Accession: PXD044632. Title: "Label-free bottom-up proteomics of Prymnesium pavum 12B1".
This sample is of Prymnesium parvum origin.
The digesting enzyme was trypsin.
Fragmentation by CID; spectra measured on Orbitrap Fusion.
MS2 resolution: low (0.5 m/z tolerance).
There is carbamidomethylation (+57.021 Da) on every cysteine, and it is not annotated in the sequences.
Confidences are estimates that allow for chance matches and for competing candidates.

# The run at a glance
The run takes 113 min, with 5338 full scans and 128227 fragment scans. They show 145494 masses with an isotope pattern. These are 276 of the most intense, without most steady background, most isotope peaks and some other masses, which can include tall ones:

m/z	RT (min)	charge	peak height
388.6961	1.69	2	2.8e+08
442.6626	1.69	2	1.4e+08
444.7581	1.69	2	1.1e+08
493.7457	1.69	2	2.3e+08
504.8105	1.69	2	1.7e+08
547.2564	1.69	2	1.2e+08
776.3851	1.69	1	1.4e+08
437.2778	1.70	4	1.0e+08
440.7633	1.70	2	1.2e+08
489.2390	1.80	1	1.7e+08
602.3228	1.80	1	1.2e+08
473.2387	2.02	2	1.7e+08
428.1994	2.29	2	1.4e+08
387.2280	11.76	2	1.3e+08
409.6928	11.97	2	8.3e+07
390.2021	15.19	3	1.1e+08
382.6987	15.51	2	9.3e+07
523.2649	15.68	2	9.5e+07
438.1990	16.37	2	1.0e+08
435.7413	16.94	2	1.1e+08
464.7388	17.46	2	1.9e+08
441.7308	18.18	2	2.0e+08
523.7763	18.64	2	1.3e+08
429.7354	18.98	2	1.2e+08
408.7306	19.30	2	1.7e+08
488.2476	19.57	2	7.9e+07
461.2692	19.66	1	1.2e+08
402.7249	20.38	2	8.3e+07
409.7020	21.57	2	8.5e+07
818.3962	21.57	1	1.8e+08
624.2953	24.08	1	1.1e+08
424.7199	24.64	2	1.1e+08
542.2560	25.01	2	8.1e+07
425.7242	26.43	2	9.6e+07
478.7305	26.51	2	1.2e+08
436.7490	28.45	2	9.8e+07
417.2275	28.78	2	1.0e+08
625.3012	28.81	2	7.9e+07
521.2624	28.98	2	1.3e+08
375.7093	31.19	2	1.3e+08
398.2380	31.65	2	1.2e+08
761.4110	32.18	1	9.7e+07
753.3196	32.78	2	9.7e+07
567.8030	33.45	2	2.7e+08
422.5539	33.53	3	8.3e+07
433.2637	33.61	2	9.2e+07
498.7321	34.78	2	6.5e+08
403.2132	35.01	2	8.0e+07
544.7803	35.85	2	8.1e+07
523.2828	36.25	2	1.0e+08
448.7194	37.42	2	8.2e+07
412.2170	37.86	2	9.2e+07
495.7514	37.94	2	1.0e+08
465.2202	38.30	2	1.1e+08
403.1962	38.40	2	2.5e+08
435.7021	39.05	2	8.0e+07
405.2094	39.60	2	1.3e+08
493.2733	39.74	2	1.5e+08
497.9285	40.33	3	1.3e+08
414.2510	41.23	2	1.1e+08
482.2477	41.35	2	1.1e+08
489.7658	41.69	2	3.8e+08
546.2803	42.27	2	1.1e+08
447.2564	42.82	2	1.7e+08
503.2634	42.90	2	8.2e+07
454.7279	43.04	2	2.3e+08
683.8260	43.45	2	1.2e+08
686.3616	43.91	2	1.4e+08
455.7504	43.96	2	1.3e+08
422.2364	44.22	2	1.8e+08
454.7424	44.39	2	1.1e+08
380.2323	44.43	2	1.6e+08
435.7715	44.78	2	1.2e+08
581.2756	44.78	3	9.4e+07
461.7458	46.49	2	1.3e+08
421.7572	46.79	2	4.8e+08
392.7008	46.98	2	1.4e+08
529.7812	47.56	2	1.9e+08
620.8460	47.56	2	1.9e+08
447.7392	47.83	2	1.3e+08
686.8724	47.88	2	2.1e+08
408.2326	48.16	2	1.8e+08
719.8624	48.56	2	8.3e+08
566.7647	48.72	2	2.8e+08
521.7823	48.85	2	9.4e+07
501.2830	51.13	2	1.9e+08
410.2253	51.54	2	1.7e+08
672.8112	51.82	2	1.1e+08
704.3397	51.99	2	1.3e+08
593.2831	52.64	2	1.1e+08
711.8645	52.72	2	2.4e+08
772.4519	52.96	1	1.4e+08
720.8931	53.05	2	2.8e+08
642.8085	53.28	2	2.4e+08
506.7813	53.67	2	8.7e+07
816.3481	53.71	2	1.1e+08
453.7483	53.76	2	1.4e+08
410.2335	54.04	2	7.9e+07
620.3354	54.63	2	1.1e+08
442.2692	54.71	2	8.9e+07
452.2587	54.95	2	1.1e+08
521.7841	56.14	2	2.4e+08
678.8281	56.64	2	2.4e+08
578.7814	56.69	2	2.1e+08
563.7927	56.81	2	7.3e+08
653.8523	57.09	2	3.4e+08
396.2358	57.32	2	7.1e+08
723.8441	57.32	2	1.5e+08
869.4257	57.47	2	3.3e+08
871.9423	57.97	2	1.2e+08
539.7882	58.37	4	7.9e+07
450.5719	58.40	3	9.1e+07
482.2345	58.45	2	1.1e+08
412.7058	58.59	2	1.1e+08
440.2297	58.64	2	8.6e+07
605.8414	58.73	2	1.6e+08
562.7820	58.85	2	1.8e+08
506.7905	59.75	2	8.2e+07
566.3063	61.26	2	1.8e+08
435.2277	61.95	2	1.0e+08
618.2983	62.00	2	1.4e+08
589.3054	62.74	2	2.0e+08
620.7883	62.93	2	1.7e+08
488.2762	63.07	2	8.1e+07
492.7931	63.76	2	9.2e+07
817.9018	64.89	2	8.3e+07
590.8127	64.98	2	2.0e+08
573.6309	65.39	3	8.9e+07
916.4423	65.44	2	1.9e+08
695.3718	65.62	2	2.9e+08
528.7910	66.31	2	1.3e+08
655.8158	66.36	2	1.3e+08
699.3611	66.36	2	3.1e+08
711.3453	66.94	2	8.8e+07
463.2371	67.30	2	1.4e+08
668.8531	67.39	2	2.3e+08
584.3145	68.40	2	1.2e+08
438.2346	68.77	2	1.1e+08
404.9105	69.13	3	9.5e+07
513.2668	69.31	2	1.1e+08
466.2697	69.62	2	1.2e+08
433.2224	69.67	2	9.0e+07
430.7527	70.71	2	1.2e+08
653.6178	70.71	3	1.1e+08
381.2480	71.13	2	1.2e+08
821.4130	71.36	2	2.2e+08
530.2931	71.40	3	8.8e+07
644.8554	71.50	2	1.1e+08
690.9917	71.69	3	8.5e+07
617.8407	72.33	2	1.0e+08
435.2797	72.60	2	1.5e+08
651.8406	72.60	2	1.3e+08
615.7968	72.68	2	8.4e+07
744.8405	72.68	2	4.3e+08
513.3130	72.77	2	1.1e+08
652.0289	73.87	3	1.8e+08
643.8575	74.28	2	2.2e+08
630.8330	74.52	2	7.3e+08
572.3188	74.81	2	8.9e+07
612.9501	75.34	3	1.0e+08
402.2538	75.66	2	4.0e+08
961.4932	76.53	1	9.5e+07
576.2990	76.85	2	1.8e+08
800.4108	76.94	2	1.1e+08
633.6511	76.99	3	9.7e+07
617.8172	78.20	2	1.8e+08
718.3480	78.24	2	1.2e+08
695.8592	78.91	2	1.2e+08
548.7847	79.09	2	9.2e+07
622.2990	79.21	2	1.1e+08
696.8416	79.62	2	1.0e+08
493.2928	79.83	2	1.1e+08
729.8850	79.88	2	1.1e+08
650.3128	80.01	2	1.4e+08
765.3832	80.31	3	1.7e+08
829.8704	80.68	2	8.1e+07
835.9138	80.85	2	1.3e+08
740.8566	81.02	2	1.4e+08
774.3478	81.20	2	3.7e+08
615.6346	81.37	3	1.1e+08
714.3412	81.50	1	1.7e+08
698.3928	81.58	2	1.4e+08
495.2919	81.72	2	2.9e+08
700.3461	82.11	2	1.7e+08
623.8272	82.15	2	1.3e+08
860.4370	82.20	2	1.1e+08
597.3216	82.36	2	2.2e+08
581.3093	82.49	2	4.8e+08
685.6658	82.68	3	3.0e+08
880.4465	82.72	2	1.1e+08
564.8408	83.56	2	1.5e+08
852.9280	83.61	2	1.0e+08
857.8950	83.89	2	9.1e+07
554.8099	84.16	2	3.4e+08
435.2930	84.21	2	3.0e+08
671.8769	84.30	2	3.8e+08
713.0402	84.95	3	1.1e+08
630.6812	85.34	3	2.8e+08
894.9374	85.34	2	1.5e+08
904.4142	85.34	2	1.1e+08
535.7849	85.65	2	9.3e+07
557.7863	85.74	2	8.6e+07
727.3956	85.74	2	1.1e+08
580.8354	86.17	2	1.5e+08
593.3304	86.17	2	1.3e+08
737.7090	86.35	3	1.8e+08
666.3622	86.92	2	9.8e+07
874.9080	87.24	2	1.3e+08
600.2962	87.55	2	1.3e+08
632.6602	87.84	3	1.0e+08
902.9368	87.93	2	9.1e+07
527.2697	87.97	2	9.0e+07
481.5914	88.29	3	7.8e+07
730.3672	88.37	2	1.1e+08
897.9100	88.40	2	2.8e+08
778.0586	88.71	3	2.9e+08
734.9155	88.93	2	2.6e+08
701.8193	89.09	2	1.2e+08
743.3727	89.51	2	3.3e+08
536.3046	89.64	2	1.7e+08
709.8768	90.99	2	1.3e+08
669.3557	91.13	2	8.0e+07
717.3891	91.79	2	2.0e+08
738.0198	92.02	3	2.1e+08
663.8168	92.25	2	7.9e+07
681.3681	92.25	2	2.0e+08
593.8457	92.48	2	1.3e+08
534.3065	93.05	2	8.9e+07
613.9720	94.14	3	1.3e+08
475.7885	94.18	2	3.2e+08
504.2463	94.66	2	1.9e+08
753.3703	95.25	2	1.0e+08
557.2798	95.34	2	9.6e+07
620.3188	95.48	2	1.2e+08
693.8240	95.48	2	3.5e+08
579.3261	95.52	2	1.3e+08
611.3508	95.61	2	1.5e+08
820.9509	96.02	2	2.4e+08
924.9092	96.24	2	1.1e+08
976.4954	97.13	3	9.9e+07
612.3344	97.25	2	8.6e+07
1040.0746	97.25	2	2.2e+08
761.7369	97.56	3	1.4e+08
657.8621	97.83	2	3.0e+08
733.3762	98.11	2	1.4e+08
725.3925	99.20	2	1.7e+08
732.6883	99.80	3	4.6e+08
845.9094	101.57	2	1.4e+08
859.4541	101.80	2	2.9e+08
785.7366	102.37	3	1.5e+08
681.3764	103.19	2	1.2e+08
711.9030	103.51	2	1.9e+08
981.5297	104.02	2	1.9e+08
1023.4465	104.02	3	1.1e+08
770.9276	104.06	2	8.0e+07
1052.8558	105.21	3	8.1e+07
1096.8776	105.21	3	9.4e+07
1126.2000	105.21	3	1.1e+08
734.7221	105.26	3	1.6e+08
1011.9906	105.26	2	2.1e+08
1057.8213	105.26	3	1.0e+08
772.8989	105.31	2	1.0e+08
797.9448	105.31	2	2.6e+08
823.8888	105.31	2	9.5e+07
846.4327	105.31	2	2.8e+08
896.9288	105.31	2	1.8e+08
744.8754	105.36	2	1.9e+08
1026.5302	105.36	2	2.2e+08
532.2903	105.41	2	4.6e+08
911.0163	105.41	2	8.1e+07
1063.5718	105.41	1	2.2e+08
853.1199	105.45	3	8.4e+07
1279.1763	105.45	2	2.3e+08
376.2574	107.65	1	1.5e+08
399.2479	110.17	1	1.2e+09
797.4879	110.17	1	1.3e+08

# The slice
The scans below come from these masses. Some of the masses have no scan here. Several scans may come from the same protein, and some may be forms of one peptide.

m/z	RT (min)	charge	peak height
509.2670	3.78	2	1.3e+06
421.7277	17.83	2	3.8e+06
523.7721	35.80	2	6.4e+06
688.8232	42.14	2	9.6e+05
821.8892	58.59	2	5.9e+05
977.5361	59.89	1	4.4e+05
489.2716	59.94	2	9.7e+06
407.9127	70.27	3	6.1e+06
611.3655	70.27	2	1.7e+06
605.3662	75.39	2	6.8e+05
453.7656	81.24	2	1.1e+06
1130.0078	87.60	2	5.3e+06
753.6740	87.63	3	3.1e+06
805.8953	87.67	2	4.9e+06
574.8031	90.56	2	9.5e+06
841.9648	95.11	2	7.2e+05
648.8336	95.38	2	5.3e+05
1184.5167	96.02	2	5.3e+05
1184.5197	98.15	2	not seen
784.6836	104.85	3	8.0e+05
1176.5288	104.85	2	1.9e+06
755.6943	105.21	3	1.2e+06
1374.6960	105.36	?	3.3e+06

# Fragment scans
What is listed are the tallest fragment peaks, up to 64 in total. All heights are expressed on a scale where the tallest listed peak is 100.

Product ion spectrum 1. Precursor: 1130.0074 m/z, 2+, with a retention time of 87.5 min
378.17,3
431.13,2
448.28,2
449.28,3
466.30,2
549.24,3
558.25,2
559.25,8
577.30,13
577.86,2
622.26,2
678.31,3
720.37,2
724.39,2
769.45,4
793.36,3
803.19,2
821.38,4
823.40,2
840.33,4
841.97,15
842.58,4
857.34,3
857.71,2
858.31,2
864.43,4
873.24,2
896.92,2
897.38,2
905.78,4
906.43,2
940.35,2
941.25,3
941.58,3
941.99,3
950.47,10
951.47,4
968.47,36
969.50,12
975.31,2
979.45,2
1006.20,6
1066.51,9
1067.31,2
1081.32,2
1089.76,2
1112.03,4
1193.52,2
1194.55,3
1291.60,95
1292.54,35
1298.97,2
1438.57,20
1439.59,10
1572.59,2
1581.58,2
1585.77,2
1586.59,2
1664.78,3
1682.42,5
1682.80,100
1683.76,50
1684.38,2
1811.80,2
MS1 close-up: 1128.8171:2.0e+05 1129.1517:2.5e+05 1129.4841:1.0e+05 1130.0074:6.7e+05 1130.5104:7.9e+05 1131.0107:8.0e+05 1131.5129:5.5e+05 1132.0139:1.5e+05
Fragment assignments: y4 = 448.28 | y6 +ET = 678.31 | y8 +AD = 864.43 | y9 +D = 979.45 | y10 +S = 1066.51 | y11 +Q = 1194.55 | y12 +P = 1291.60 | y13 +F = 1438.57 | y14 +F = 1585.77 | y15 +P = 1682.80 | y15^2 = 841.97 | y17^2 +AQ = 941.58 | y18^2 +E = 1006.20 | b3 +TFE = 378.17 | b4 +A = 449.28 | b5 +Q = 577.30 | b7 +PF = 821.38 | b8 +F = 968.47 | b10 +PQ = 1193.52 | b16 = 1811.80 | y15-H2O = 1664.78 | b4-H2O = 431.13 | b5-H2O = 559.25 | b8-H2O = 950.47 | b8+i = 969.50 | y10+i = 1067.31 | y12+i = 1292.54 | y13+i = 1439.59 | y14+i = 1586.59 | y15+i = 1683.76
Candidates, best first:
* TFEAQPFFPQSDADETTTAR (confidence 0.99)
Protein: Uncharacterized protein (AB1Y20_020885, A0AB34JUU1)

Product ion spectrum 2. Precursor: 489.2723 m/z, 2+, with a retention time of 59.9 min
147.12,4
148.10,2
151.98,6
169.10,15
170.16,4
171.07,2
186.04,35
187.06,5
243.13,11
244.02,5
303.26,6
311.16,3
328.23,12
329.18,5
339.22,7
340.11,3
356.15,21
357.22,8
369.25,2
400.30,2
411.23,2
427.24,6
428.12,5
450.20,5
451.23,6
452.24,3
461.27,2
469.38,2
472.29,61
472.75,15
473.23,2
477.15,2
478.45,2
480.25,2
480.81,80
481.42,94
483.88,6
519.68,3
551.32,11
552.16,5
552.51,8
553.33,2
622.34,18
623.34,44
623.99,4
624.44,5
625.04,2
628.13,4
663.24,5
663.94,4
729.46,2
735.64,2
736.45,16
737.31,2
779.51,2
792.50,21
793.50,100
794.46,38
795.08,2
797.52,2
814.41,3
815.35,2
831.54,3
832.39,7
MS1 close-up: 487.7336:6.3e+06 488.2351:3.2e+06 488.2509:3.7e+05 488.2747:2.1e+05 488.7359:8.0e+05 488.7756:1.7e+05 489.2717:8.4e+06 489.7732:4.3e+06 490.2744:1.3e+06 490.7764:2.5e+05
Fragment assignments: y1 +K = 147.12 | y3 +GV = 303.26 | y4 +F = 450.20 | y5 +T = 551.32 | y6 +A = 622.34 | y8 +GL = 792.50 | b2 +GQ = 186.04 | b3 +G = 243.13 | b4 +L = 356.15 | b5 +A = 427.24 | b9 = 831.54 | b2-NH3 = 169.10 | b4-NH3 = 339.22 | b9-NH3 = 814.41 | a4 = 328.23 | y5+i = 552.16
Candidates, best first:
* GQGLATFGVK (confidence 0.99)
Protein: Uncharacterized protein (AB1Y20_020885, A0AB34JUU1)

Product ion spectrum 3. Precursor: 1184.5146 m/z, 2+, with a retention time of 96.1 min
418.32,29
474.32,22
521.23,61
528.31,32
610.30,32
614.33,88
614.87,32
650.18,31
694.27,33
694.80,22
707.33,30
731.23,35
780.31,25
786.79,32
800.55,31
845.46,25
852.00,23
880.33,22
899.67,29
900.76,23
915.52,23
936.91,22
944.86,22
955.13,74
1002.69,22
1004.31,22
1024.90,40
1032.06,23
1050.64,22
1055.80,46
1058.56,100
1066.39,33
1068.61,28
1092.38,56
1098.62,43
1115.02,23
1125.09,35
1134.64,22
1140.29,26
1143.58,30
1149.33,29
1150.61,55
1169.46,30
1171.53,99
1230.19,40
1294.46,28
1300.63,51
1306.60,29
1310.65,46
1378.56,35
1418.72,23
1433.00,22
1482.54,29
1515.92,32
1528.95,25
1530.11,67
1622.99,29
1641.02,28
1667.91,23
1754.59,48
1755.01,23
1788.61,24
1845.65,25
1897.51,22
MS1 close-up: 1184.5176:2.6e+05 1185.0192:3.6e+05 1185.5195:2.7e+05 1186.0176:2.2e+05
Fragment assignments: y4 = 418.32 | y6 +PV = 614.33 | y8 +AD = 800.55 | y10 +EE = 1058.56 | y11 +I = 1171.53 | y12 +E = 1300.63 | y16 = 1788.61 | y17 +G = 1845.65 | b6 = 694.27 | b9 +NEM = 1068.61 | b11 +EI = 1310.65 | b15 = 1754.59 | a7 = 780.31 | a10 = 1169.46
Candidates, best first:
* DM(ox)FIGNNEMEIEEADPVSGVR (confidence 0.85)
* DMFIGNNEM(ox)EIEEADPVSGVR (confidence 0.15)
Positional isomers that this scan does not fully resolve.
Protein: Uncharacterized protein (AB1Y20_020885, A0AB34JUU1)

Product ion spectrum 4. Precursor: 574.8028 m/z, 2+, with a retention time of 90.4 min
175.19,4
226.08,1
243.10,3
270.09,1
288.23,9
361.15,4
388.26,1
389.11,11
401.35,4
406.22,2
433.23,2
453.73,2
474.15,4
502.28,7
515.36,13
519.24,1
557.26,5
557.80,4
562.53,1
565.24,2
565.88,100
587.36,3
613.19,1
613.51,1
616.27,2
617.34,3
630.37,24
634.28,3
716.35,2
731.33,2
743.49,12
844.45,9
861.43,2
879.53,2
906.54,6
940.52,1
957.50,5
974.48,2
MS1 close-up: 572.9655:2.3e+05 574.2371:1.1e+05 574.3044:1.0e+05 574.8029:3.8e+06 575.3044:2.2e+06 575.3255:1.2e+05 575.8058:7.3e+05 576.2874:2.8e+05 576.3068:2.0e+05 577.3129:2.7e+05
Fragment assignments: y1 +R = 175.19 | y2 +L = 288.23 | y3 +L = 401.35 | y4 +N = 515.36 | y5 +D = 630.37 | y6 +L = 743.49 | y7 +Y = 906.54 | y7^2 = 453.73 | b2 +QN = 243.10 | b3 +Y = 406.22 | b4 +L = 519.24 | b5 +D = 634.28 | b7 +NL = 861.43 | b8 +L = 974.48 | b2-NH3 = 226.08 | b3-NH3 = 389.11 | b4-NH3 = 502.28 | b5-H2O = 616.27 | b5-NH3 = 617.34 | b6-NH3 = 731.33 | b7-NH3 = 844.45 | b8-NH3 = 957.50 | precursor-H2O^2 = 565.88
Candidates, best first:
* QNYLDNLLR (confidence 0.99)
Protein: Uncharacterized protein (AB1Y20_020885, A0AB34JUU1)

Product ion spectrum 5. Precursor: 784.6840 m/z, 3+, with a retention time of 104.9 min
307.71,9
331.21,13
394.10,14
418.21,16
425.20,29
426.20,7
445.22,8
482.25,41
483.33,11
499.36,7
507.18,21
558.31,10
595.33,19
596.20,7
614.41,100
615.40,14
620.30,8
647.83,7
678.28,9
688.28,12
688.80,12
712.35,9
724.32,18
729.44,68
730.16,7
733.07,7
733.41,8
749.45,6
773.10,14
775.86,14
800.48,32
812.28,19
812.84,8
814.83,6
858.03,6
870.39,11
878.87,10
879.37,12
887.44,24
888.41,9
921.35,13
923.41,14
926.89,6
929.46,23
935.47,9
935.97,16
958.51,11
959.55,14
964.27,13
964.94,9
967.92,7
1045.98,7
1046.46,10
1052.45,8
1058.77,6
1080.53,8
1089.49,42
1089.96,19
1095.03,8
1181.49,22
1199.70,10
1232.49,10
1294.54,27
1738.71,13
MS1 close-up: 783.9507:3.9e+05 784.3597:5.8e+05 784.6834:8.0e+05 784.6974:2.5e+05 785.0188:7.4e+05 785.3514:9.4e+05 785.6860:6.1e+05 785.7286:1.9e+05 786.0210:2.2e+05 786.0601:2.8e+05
Relative to scan 3, this peptide measures about 15.98 Da lighter. The peaks in common include that scan's y4, y6 and y8. Moved by the same mass: scan 3's b6 to 678.28, b9 to 1052.45, b11 to 1294.54, b15 to 1738.71.
Fragment assignments: y3 +GVR = 331.21 | y4 +S = 418.21 | y6 +PV = 614.41 | y6^2 = 307.71 | y7 +D = 729.44 | y8 +A = 800.48 | y9 +E = 929.46 | y17^2 = 923.41 | b3 +DMF = 394.10 | b4 +I = 507.18 | b6 +GN = 678.28 | b8 +NE = 921.35 | b9 +M = 1052.45 | b10 +E = 1181.49 | b11 +I = 1294.54 | b11^2 = 647.83 | b14^2 +EEA = 812.28 | b15 +D = 1738.71 | b17^2 +PV = 967.92 | b20^2 +SGV = 1089.49 | y5-H2O = 499.36 | b20-H2O^2 = 1080.53 | b12^2 or y7-NH3 = 712.35 | y6+i = 615.40
Candidates, best first:
* DMFIGNNEMEIEEADPVSGVR (confidence 0.99)
Protein: Uncharacterized protein (AB1Y20_020885, A0AB34JUU1)

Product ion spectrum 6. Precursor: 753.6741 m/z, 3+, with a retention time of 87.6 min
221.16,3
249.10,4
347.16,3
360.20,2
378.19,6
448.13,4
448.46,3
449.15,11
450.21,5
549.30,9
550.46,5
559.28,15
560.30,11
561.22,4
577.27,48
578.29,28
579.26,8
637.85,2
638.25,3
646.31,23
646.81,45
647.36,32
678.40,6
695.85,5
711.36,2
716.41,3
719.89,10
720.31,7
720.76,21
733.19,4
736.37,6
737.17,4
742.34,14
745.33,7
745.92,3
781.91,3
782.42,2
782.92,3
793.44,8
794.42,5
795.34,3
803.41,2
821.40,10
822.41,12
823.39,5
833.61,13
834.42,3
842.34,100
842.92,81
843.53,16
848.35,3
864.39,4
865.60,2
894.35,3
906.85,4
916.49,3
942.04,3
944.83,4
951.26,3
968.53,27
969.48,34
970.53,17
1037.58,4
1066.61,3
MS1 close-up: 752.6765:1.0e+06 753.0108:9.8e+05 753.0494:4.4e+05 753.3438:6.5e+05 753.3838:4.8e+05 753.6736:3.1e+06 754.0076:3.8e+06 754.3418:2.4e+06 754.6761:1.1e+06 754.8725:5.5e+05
The same neutral mass as scan 1, in a different charge state and at about the same time. Shared peaks include scan 1's b4, b5, b7, b8, y6, y8, y10 and y15^2.
Fragment assignments: y3 +TAR = 347.16 | y5 +TT = 549.30 | y6 +E = 678.40 | y8 +AD = 864.39 | y10 +SD = 1066.61 | y13^2 +FPQ = 719.89 | y15^2 +PF = 842.34 | b2 +TF = 249.10 | b3 +E = 378.19 | b4 +A = 449.15 | b5 +Q = 577.27 | b7 +PF = 821.40 | b8 +F = 968.53 | b3-H2O = 360.20 | b5-H2O = 559.28 | b7-H2O = 803.41 | a2 = 221.16 | y12^2 or a6 = 646.31
Candidates, best first:
* TFEAQPFFPQSDADETTTAR (confidence 0.99)
Protein: Uncharacterized protein (AB1Y20_020885, A0AB34JUU1)

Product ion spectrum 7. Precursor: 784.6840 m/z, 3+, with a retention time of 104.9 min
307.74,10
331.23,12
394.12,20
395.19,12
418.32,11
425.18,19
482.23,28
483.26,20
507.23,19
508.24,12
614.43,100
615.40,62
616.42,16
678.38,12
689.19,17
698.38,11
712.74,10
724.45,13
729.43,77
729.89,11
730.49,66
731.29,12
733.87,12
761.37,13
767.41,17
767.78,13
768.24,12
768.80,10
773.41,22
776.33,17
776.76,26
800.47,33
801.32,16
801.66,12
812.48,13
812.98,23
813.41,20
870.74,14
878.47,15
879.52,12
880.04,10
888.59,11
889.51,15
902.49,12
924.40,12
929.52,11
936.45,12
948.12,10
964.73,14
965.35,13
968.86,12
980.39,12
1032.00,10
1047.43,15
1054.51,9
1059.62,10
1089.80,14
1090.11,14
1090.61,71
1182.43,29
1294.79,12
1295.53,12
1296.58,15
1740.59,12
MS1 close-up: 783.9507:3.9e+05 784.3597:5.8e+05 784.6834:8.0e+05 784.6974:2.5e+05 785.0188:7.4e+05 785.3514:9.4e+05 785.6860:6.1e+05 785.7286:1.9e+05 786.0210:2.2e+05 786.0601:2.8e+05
Same precursor as scan 5 and at about the same time. Shared peaks include that scan's b20^2, y3, y4, y6, y6^2, y7, y8 and y9.
Fragment assignments: y3 +GVR = 331.23 | y4 +S = 418.32 | y6 +PV = 614.43 | y6^2 = 307.74 | y7 +D = 729.43 | y8 +A = 800.47 | y9 +E = 929.52 | y18^2 = 980.39 | b3 +DMF = 394.12 | b4 +I = 507.23 | b6 +GN = 678.38 | b13^2 = 776.76 | b14^2 +A = 812.48 | b20^2 = 1089.80 | y8+i = 801.32
Candidates, best first:
* DMFIGNNEMEIEEADPVSGVR (confidence 0.99)
Protein: Uncharacterized protein (AB1Y20_020885, A0AB34JUU1)

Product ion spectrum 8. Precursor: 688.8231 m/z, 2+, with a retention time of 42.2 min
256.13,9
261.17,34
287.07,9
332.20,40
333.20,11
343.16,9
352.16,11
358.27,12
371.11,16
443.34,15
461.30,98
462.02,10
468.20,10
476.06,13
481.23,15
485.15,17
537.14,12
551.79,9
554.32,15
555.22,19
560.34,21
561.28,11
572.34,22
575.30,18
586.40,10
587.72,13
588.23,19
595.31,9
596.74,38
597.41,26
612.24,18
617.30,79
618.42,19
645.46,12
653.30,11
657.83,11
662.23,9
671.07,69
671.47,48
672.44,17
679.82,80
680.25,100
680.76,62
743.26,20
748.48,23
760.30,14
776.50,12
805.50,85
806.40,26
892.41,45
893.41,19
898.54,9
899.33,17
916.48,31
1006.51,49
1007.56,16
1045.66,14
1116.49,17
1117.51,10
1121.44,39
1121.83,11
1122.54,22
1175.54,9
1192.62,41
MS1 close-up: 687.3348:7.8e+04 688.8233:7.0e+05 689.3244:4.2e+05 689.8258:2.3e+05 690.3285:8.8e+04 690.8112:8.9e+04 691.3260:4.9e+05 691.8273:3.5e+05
Fragment assignments: y3 +GGK = 261.17 | y4 +A = 332.20 | y5 +E = 461.30 | y6 +V = 560.34 | y7 +G = 617.30 | y8 +M = 748.48 | y9 +G = 805.50 | y10 +S = 892.41 | y11 +N = 1006.51 | y12 +D = 1121.44 | y13 +A = 1192.62 | y13^2 = 596.74 | b3 +ALA = 256.13 | b4 +D = 371.11 | b5 +N = 485.15 | b6 +S = 572.34 | b8 +GM = 760.30 | b10 +GV = 916.48 | b12 +EA = 1116.49 | y13-NH3 = 1175.54 | b5-NH3 = 468.20 | b6-H2O = 554.32 | b6-NH3 = 555.22 | b7-NH3 = 612.24 | b8-NH3 = 743.26 | b10-H2O = 898.54 | a4 = 343.16 | precursor-H2O^2 = 680.25 | y7+i = 618.42 | y9+i = 806.40 | y10+i = 893.41 | y11+i = 1007.56 | b12+i = 1117.51
Candidates, best first:
* ALADNSGMGVEAGGK (confidence 0.99)
Protein: Gamma-butyrobetaine hydroxylase-like N-terminal domain-containing protein (AB1Y20_012948, A0AB34IM76)

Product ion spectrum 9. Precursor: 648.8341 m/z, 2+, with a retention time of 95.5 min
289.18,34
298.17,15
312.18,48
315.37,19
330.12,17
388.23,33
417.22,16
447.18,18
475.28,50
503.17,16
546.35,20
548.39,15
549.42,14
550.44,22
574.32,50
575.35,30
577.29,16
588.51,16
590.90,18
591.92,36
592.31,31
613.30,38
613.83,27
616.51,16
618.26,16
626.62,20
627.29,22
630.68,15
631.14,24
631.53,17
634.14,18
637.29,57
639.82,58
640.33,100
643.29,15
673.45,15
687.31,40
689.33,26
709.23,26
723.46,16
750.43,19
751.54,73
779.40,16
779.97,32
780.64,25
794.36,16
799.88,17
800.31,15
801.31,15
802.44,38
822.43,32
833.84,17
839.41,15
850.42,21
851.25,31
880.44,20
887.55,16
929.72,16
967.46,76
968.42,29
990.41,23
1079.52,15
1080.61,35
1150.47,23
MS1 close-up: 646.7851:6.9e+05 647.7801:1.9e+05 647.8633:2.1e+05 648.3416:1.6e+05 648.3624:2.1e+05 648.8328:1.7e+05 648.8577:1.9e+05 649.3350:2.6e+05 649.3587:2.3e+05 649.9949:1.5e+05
Fragment assignments: y3 +AAK = 289.18 | y4 +V = 388.23 | y5 +S = 475.28 | y6 +L = 588.51 | y7 +Y = 751.54 | y8 +E = 880.44 | y9 +S = 967.46 | y10 +L = 1080.61 | b3 +DTL = 330.12 | b4 +S = 417.22 | b5 +E = 546.35 | b6 +Y = 709.23 | b7 +L = 822.43 | b10 +SVA = 1079.52 | b11 +A = 1150.47 | b3-H2O = 312.18 | b9-H2O = 990.41 | a7 = 794.36 | precursor-H2O^2 = 639.82 | y9+i = 968.42
Candidates, best first:
* DTLSEYLSVAAK (confidence 0.99)
Protein: Component of oligomeric Golgi complex 3 (AB1Y20_012935, A0AB34IJZ8)

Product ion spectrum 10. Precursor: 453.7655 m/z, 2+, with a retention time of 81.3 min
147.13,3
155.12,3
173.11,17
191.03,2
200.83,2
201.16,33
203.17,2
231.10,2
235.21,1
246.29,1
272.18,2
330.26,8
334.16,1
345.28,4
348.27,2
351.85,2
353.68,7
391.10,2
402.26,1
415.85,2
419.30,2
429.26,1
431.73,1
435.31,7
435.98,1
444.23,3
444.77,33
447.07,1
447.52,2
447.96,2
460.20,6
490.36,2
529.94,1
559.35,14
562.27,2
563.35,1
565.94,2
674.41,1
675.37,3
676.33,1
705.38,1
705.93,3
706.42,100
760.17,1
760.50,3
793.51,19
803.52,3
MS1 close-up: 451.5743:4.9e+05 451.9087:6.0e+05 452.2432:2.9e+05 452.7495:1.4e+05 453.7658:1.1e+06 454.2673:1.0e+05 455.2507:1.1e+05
Fragment assignments: y1 +K = 147.13 | y3 +VV = 345.28 | y4 +D = 460.20 | y5 +V = 559.35 | y6 +F = 706.42 | y6^2 = 353.68 | y7 +S = 793.51 | b2 +LS = 201.16 | b3 +F = 348.27 | b7 = 760.50 | b3-H2O = 330.26 | a2 = 173.11 | a4 = 419.30 | precursor-H2O^2 = 444.77
Candidates, best first:
* LSFVDVVK (confidence 0.99)
Protein: Gamma-butyrobetaine hydroxylase-like N-terminal domain-containing protein (AB1Y20_012948, A0AB34IM76)

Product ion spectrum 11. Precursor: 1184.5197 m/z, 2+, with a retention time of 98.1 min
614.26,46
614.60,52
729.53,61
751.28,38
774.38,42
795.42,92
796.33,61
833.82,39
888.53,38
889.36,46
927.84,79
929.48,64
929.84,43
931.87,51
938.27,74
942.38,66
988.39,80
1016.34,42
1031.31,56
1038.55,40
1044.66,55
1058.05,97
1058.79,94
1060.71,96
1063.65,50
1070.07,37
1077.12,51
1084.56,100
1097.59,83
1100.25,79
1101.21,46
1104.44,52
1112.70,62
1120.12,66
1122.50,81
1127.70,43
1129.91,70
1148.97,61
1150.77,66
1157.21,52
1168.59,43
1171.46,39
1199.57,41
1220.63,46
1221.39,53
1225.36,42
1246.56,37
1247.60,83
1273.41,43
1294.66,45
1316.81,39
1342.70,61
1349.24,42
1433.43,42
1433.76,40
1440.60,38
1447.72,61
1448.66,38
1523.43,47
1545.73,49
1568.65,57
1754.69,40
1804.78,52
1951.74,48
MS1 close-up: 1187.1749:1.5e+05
The same precursor as scan 3, but 2 min later. A modification may sit on another residue here, which would move the fragments between the two sites. The peaks in common include scan 3's b15, y6, y10 and y11.
Fragment assignments: y6 = 614.60 | y7 +D = 729.53 | y9 +EA = 929.48 | y10 +E = 1058.79 | y11 +I = 1171.46 | y13 +M(ox)E = 1447.72 | y16 +NNE = 1804.78 | b13 = 1568.65 | b15 +AD = 1754.69 | b7-H2O = 774.38 | y13+i = 1448.66
Candidates, best first:
* DMFIGNNEM(ox)EIEEADPVSGVR (confidence 0.90)
Protein: Uncharacterized protein (AB1Y20_020885, A0AB34JUU1)

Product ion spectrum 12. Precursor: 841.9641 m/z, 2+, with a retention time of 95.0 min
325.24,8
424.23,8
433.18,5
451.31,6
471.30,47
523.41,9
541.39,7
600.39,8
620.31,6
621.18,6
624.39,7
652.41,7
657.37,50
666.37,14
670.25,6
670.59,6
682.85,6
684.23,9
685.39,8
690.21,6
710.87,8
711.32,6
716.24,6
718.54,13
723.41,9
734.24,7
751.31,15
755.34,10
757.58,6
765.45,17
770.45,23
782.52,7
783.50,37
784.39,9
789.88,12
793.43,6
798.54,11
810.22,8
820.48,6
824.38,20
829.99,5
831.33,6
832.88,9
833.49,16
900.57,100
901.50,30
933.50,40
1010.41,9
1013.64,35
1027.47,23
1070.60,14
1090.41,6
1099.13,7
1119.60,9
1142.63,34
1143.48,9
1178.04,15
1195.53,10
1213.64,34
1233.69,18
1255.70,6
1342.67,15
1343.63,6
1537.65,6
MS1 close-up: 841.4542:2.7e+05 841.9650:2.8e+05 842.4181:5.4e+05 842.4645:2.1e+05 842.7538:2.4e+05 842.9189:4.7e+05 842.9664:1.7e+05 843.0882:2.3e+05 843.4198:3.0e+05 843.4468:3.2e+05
Fragment assignments: y5 = 433.18 | y10 = 900.57 | y11 +L = 1013.64 | y12 +E = 1142.63 | y13 +I = 1255.70 | y14 +S = 1342.67 | b6 = 541.39 | b7 +E = 670.59 | b8 +L = 783.50 | b6-H2O = 523.41 | b7-H2O = 652.41 | b8-H2O = 765.45 | precursor-H2O^2 = 832.88 | b8+i = 784.39 | y10+i = 901.50 | y12+i = 1143.48 | y14+i = 1343.63
Candidates, best first:
* AVAVSIELPIDAASAGAK (confidence 0.90)
Protein: Gamma-butyrobetaine hydroxylase-like N-terminal domain-containing protein (AB1Y20_012948, A0AB34IM76)

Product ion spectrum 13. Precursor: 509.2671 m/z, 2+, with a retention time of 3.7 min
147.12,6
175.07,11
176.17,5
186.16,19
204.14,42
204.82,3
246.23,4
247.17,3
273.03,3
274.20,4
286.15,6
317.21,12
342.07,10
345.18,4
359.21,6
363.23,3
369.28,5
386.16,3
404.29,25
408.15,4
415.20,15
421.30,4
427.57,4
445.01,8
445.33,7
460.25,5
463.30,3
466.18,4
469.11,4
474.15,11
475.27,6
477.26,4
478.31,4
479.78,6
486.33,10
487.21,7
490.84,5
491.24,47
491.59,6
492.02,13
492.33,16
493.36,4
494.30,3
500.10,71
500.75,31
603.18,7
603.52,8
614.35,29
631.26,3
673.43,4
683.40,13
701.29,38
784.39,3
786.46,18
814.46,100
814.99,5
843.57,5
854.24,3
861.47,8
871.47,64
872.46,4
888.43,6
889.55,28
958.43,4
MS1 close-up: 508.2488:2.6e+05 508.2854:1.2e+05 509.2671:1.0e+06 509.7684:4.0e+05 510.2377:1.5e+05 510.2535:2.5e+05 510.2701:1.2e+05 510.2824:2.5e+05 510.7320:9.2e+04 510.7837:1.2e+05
Fragment assignments: y1 +K = 147.12 | y2 +G = 204.14 | y3 +L = 317.21 | y4 +S = 404.29 | y6 +AQ = 603.52 | y8 +EE = 861.47 | b2 +RE = 286.15 | b3 +E = 415.20 | b4 +A = 486.33 | b5 +Q = 614.35 | b6 +S = 701.29 | b7 +L = 814.46 | b8 +G = 871.47 | y2-H2O = 186.16 | b6-H2O = 683.40 | a7 = 786.46 | precursor-H2O^2 = 500.10 | b8+i = 872.46
Candidates, best first:
* REEAQSLGK (confidence 0.99)
Protein: Uncharacterized protein (AB1Y20_020885, A0AB34JUU1)

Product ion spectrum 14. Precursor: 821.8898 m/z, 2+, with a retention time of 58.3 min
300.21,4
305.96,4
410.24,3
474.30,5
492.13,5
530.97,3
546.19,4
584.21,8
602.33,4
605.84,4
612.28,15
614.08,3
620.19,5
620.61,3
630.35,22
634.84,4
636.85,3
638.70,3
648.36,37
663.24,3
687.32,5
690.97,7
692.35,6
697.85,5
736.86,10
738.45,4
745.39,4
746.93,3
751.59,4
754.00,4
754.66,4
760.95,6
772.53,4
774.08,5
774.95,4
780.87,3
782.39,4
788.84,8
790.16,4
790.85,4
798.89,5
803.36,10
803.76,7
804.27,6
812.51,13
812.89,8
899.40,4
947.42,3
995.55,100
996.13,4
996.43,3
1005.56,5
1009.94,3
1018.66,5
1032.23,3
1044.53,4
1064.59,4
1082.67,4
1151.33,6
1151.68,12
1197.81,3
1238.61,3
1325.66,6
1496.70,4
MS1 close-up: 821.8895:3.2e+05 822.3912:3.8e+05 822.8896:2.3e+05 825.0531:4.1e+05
Fragment assignments: y8 = 995.55 | y10 +GV = 1151.68 | y11 +S = 1238.61 | y12 +S = 1325.66 | y13^2 +M(ox) = 736.86 | y14^2 +A = 772.53 | b5 = 492.13 | b7 +GV = 648.36 | b8 +P = 745.39 | b14 = 1496.70 | y6-NH3 = 782.39 | b3-H2O = 300.21 | b5-H2O = 474.30 | b7-H2O = 630.35 | precursor-H2O^2 = 812.51
Candidates, best first:
* VAM(ox)SSGVPVM(ox)DNYIK (confidence 0.99)
Protein: Uncharacterized protein (AB1Y20_020885, A0AB34JUU1)

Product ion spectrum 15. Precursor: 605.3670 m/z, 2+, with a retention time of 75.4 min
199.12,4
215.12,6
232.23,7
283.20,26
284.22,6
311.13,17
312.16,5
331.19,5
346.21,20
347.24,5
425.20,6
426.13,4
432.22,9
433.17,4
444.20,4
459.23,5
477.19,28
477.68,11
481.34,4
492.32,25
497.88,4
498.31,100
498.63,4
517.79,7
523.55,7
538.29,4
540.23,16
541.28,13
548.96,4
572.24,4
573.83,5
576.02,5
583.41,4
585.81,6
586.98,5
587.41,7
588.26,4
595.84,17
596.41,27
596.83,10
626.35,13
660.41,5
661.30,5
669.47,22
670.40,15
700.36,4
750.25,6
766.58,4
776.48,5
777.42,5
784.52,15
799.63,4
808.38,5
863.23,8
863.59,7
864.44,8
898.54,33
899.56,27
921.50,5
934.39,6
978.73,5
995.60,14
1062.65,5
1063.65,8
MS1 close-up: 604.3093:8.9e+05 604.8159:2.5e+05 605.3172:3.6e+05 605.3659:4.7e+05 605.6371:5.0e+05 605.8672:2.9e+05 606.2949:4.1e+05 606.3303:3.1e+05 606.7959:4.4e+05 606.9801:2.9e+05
Fragment assignments: y2 +GR = 232.23 | y3 +V = 331.19 | y4 +L = 444.20 | y5 +Q = 572.24 | y6 +Q = 700.36 | y8 +VV = 898.54 | y9 +P = 995.60 | y9^2 = 498.31 | b7 = 766.58 | b5-H2O = 492.32 | precursor-H2O^2 = 596.41
Candidates, best first:
* ITPVVQQLVGR (confidence 0.99)
Protein: Gamma-butyrobetaine hydroxylase-like N-terminal domain-containing protein (AB1Y20_012948, A0AB34IM76)

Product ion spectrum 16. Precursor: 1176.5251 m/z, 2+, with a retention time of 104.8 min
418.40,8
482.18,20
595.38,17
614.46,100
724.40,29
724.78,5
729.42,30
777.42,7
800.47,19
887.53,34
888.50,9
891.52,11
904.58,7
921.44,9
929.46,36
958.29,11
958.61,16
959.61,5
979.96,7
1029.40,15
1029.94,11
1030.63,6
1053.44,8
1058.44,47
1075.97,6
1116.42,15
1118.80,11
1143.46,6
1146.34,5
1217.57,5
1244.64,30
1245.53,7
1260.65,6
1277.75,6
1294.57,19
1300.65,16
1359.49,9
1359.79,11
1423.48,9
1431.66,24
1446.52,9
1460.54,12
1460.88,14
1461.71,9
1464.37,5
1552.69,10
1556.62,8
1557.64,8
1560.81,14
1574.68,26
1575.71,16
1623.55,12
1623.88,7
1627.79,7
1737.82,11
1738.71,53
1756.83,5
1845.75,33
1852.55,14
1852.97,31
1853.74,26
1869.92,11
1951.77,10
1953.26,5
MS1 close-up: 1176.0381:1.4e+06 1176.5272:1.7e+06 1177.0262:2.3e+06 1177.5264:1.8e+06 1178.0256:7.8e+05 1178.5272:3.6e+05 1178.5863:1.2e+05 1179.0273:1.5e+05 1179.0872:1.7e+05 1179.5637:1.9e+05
The same neutral mass as scan 5, at another charge and at about the same time. The peaks in common include scan 5's b8, b11, b15, y4, y6, y7, y8 and y9.
Fragment assignments: y4 = 418.40 | y6 +PV = 614.46 | y7 +D = 729.42 | y8 +A = 800.47 | y9 +E = 929.46 | y10 +E = 1058.44 | y12 +EI = 1300.65 | y13 +M = 1431.66 | y14 +E = 1560.81 | y17 +GNN = 1845.75 | y18^2 +I = 979.96 | y19^2 +F = 1053.44 | b8 = 921.44 | b11 +MEI = 1294.57 | b12 +E = 1423.48 | b13 +E = 1552.69 | b14 +A = 1623.55 | b15 +D = 1738.71
Candidates, best first:
* DMFIGNNEMEIEEADPVSGVR (confidence 0.99)
Protein: Uncharacterized protein (AB1Y20_020885, A0AB34JUU1)

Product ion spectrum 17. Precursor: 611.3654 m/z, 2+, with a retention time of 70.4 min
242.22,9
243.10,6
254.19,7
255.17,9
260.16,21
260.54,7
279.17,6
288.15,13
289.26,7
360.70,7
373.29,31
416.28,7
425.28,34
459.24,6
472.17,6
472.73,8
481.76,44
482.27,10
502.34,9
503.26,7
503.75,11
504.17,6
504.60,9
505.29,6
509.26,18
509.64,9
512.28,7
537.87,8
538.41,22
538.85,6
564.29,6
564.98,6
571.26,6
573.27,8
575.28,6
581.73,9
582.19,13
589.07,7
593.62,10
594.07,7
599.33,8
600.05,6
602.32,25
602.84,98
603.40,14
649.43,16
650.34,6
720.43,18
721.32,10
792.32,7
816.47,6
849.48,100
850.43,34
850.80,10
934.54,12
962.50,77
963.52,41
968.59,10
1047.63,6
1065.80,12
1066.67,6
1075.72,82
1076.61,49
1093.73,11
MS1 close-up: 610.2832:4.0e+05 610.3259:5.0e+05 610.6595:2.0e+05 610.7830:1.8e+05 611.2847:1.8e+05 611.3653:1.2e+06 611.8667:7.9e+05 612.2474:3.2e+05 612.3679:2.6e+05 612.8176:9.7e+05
Fragment assignments: y2 +LK = 260.16 | y3 +L = 373.29 | y4 +E = 502.34 | y5 +A = 573.27 | y10 = 968.59 | b2 +RP = 254.19 | b7 = 649.43 | b8 +A = 720.43 | b9 +E = 849.48 | b9^2 = 425.28 | b10 +L = 962.50 | b10^2 = 481.76 | b11 +L = 1075.72 | b11^2 = 538.41 | y2-H2O = 242.22 | a10 = 934.54 | precursor-H2O^2 = 602.84 | b7+i = 650.34 | b8+i = 721.32 | b9+i = 850.43 | b10+i = 963.52 | b11+i = 1076.61
Candidates, best first:
* RPGGAPLAELLK (confidence 0.99)
Protein: Uncharacterized protein (AB1Y20_020885, A0AB34JUU1)

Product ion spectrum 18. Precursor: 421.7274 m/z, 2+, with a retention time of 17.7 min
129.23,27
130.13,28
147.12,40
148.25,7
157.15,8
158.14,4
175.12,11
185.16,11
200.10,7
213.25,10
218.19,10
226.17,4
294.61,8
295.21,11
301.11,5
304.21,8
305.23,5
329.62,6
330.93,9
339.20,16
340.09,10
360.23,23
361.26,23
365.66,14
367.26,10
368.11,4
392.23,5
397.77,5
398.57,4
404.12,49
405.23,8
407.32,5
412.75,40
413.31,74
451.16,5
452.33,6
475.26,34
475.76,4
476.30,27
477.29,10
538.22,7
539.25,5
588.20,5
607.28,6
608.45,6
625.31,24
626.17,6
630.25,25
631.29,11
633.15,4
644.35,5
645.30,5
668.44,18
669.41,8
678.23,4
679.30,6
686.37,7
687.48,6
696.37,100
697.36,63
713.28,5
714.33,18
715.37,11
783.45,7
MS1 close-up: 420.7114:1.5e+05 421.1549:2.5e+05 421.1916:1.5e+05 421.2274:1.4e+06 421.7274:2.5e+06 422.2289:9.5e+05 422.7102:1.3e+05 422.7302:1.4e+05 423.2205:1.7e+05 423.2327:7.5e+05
Fragment assignments: y1 +K = 147.12 | y2 +A = 218.19 | y4 +SS = 392.23 | y6 +FF = 686.37 | b2 +RF = 304.21 | b3 +F = 451.16 | b4 +S = 538.22 | b5 +S = 625.31 | b6 +A = 696.37 | y1-NH3 = 130.13 | y2-H2O = 200.10 | b5-H2O = 607.28 | b6-H2O = 678.23 | b6-NH3 = 679.30 | a1 or y1-H2O = 129.23 | y6-H2O or a6 = 668.44 | precursor-H2O^2 = 412.75 | b5+i = 626.17
Candidates, best first:
* RFFSSAK (confidence 0.99)
Protein: Uncharacterized protein (AB1Y20_020885, A0AB34JUU1)

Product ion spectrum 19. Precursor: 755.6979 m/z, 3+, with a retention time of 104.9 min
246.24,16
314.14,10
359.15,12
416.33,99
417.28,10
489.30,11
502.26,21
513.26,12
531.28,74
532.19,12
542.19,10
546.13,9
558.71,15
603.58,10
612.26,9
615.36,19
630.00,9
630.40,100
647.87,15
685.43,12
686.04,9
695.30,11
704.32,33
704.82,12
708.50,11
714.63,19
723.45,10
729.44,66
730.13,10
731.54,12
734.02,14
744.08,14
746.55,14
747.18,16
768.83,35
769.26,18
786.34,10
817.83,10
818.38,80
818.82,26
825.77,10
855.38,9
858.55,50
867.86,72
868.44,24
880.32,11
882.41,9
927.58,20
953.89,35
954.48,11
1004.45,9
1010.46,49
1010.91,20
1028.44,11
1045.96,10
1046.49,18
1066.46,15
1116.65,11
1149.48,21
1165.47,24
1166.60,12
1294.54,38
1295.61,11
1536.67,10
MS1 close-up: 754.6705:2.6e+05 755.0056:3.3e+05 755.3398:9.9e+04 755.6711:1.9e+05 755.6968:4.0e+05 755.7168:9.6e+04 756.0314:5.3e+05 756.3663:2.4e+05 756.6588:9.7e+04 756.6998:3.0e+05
Fragment assignments: y2 +AR = 246.24 | y3 +L = 359.15 | y4 +G = 416.33 | y5 +D = 531.28 | y6 +V = 630.40 | y7 +V = 729.44 | y8 +E = 858.55 | b8 = 880.32 | b10 +DA = 1066.46 | b11 +V = 1165.47 | b12 +E = 1294.54 | b12^2 = 647.87 | b13^2 +L = 704.32 | b14 +E = 1536.67 | b14^2 = 768.83 | b15^2 +V = 818.38 | b16^2 +V = 867.86 | b18^2 +DG = 953.89 | b19^2 +L = 1010.46 | b20^2 +A = 1045.96 | y5-H2O = 513.26 | b13-H2O^2 = 695.30 | y4+i = 417.28 | y5+i = 532.19 | b11+i = 1166.60 | b12+i = 1295.61
Candidates, best first:
* VTYTNEGDDAVELEVVDGLAR (confidence 0.99)
Protein: Uncharacterized protein (AB1Y20_020885, A0AB34JUU1)

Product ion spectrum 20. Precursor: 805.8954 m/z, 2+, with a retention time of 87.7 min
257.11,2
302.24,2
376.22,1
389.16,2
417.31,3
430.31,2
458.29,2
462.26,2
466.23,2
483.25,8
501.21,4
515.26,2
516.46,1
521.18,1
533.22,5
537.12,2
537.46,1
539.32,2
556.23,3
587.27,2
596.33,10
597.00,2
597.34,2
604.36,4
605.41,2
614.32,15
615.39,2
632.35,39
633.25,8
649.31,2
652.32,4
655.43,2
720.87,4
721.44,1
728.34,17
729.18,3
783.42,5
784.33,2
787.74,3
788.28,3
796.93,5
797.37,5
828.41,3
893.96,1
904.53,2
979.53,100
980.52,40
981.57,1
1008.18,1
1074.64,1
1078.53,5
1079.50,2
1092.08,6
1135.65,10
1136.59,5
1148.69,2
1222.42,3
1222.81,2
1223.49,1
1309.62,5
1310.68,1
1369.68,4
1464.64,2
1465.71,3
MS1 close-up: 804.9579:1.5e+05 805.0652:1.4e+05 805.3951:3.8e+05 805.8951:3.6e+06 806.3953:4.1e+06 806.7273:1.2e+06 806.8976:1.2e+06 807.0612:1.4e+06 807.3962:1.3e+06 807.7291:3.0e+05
Fragment assignments: y5 = 652.32 | y6 +M = 783.42 | y8 +PV = 979.53 | y9 +V = 1078.53 | y10 +G = 1135.65 | y12 +SS = 1309.62 | y13^2 +M = 720.87 | b6 = 533.22 | b7 +V = 632.35 | b9 +PV = 828.41 | b5-H2O = 458.29 | b6-H2O = 515.26 | b7-H2O = 614.32 | a7 = 604.36 | precursor-H2O^2 = 796.93 | b7-H2O+i = 615.39 | b7+i = 633.25 | y6+i = 784.33 | y8+i = 980.52 | y9+i = 1079.50 | y10+i = 1136.59 | y12+i = 1310.68
Candidates, best first:
* VAMSSGVPVMDNYIK (confidence 0.99)
Protein: Uncharacterized protein (AB1Y20_020885, A0AB34JUU1)

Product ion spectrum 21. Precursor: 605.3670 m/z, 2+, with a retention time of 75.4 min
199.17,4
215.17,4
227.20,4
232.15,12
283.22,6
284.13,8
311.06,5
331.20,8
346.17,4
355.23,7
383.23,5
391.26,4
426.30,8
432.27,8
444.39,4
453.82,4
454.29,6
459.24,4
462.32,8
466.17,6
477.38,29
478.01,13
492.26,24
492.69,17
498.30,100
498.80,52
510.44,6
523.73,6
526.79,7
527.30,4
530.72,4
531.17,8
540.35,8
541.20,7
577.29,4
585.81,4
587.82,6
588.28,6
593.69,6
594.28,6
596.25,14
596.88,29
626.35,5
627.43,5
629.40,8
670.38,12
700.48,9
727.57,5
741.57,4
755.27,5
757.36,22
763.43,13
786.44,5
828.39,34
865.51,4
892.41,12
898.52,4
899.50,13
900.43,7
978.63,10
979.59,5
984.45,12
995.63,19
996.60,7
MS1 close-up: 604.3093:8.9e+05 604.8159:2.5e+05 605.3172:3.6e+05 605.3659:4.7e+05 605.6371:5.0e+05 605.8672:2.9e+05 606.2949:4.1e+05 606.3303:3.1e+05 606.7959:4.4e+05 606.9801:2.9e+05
The same precursor as scan 15 and at about the same time. Recurring here: that scan's y2, y3, y4, y6, y8, y9 and y9^2.
Fragment assignments: y2 +GR = 232.15 | y3 +V = 331.20 | y4 +L = 444.39 | y6 +QQ = 700.48 | y8 +VV = 898.52 | y9 +P = 995.63 | y9^2 = 498.30 | b5 = 510.44 | b9 = 978.63 | y4-H2O = 426.30 | b5-H2O = 492.26 | a3 = 284.13 | a4 = 383.23 | precursor-H2O^2 = 596.25 | b9+i = 979.59 | y9+i = 996.60
Candidates, best first:
* ITPVVQQLVGR (confidence 0.95)
Protein: Gamma-butyrobetaine hydroxylase-like N-terminal domain-containing protein (AB1Y20_012948, A0AB34IM76)

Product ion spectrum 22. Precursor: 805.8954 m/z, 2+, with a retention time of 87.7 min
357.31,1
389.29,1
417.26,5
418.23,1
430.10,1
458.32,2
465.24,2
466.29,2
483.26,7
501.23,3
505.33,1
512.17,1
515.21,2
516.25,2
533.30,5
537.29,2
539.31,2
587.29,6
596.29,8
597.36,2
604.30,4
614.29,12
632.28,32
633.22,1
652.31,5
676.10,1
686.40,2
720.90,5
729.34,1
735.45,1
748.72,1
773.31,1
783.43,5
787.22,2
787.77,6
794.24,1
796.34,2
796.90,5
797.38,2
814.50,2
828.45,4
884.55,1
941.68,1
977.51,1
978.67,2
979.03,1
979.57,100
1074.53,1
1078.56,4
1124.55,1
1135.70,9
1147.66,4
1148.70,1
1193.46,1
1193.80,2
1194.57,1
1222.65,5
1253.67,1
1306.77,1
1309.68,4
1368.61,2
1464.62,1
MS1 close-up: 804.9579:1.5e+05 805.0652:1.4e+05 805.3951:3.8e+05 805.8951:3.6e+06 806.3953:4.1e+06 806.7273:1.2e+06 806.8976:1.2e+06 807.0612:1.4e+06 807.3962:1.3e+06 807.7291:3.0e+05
The same precursor as scan 20 and at about the same time. The peaks in common include that scan's b9, y5, y6, y8, y9, y10, y12 and y13^2.
Fragment assignments: y5 = 652.31 | y6 +M = 783.43 | y8 +PV = 979.57 | y9 +V = 1078.56 | y10 +G = 1135.70 | y11 +S = 1222.65 | y12 +S = 1309.68 | y13^2 +M = 720.90 | b6 = 533.30 | b7 +V = 632.28 | b9 +PV = 828.45 | b11 +MD = 1074.53 | b6-H2O = 515.21 | b7-H2O = 614.29 | a7 = 604.30 | precursor-H2O^2 = 796.90 | b7+i = 633.22
Candidates, best first:
* VAMSSGVPVMDNYIK (confidence 0.99)
Protein: Uncharacterized protein (AB1Y20_020885, A0AB34JUU1)

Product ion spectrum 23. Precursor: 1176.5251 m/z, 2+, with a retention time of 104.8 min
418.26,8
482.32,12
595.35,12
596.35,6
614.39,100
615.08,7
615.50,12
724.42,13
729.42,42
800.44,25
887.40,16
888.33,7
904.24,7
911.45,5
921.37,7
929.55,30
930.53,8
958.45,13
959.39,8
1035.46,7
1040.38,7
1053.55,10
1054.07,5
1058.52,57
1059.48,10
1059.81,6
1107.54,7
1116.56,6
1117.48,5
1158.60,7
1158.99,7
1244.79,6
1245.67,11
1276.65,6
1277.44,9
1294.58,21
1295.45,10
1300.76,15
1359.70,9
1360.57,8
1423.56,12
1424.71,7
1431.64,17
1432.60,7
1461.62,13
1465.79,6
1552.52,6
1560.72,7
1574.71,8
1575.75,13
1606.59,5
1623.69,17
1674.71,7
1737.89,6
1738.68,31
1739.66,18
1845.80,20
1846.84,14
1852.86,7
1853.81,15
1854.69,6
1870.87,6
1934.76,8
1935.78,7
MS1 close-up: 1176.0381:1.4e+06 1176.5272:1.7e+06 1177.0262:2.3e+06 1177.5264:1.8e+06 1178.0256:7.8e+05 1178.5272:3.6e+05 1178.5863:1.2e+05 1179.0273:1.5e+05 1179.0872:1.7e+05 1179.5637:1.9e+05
The same precursor as scan 16 and at about the same time. Recurring here: scan 16's y8, y9, y10, y12, y13, y14, y17 and y19^2.
Fragment assignments: y4 = 418.26 | y6 +PV = 614.39 | y7 +D = 729.42 | y8 +A = 800.44 | y9 +E = 929.55 | y10 +E = 1058.52 | y12 +EI = 1300.76 | y13 +M = 1431.64 | y14 +E = 1560.72 | y15 +N = 1674.71 | y17 +GN = 1845.80 | y19^2 +FI = 1053.55 | b8 = 921.37 | b11 +MEI = 1294.58 | b12 +E = 1423.56 | b13 +E = 1552.52 | b14 +A = 1623.69 | b15 +D = 1738.68 | b17 +PV = 1934.76 | y9-H2O = 911.45 | b8-NH3 = 904.24 | b9-NH3 = 1035.46 | b11-H2O = 1276.65 | b11-NH3 = 1277.44 | b14-NH3 = 1606.59 | y9+i = 930.53 | y10+i = 1059.48 | b11+i = 1295.45 | b12+i = 1424.71 | y13+i = 1432.60 | b15+i = 1739.66 | y17+i = 1846.84 | b17+i = 1935.78
Candidates, best first:
* DMFIGNNEMEIEEADPVSGVR (confidence 0.99)
Protein: Uncharacterized protein (AB1Y20_020885, A0AB34JUU1)

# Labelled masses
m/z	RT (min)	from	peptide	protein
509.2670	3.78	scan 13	REEAQSLGK	Uncharacterized protein (A0AB34JUU1)
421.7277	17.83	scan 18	RFFSSAK	Uncharacterized protein (A0AB34JUU1)
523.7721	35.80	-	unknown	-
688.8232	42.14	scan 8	ALADNSGMGVEAGGK	Gamma-butyrobetaine hydroxylase-like N-terminal domain-containing protein (A0AB34IM76)
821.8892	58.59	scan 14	VAM(ox)SSGVPVM(ox)DNYIK	Uncharacterized protein (A0AB34JUU1)
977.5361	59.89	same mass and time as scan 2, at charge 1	GQGLATFGVK	Uncharacterized protein (A0AB34JUU1)
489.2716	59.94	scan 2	GQGLATFGVK	Uncharacterized protein (A0AB34JUU1)
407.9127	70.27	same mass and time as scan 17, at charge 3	RPGGAPLAELLK	Uncharacterized protein (A0AB34JUU1)
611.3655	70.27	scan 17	RPGGAPLAELLK	Uncharacterized protein (A0AB34JUU1)
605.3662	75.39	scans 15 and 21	ITPVVQQLVGR	Gamma-butyrobetaine hydroxylase-like N-terminal domain-containing protein (A0AB34IM76)
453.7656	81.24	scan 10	LSFVDVVK	Gamma-butyrobetaine hydroxylase-like N-terminal domain-containing protein (A0AB34IM76)
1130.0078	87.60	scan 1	TFEAQPFFPQSDADETTTAR	Uncharacterized protein (A0AB34JUU1)
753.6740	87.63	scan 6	TFEAQPFFPQSDADETTTAR	Uncharacterized protein (A0AB34JUU1)
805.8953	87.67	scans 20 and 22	VAMSSGVPVMDNYIK	Uncharacterized protein (A0AB34JUU1)
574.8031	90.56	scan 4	QNYLDNLLR	Uncharacterized protein (A0AB34JUU1)
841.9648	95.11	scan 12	AVAVSIELPIDAASAGAK	Gamma-butyrobetaine hydroxylase-like N-terminal domain-containing protein (A0AB34IM76)
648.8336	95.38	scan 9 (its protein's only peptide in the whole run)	DTLSEYLSVAAK	Component of oligomeric Golgi complex 3 (A0AB34IJZ8) (rests on one peptide)
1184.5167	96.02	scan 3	DM(ox)FIGNNEMEIEEADPVSGVR (site uncertain)	Uncharacterized protein (A0AB34JUU1)
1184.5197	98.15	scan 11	DMFIGNNEM(ox)EIEEADPVSGVR	Uncharacterized protein (A0AB34JUU1)
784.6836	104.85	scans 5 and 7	DMFIGNNEMEIEEADPVSGVR	Uncharacterized protein (A0AB34JUU1)
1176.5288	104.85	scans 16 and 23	DMFIGNNEMEIEEADPVSGVR	Uncharacterized protein (A0AB34JUU1)
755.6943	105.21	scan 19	VTYTNEGDDAVELEVVDGLAR	Uncharacterized protein (A0AB34JUU1)
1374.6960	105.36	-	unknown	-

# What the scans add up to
- Scans 1, 2, 3, 4, 5, 6, 7, 11, 13, 14, 16, 17, 18, 19, 20, 22 and 23: 9 peptides of Uncharacterized protein (AB1Y20_020885, A0AB34JUU1). These scans cover residues 116-125, 162-181, 183-203, 223-243, 330-348, 407-415 and 421-444 of its 1169 residues.
- Scans 8, 10, 12, 15 and 21: 4 peptides of Gamma-butyrobetaine hydroxylase-like N-terminal domain-containing protein (AB1Y20_012948, A0AB34IM76). These scans cover residues 95-112, 155-169, 269-279 and 321-328 of its 560 residues.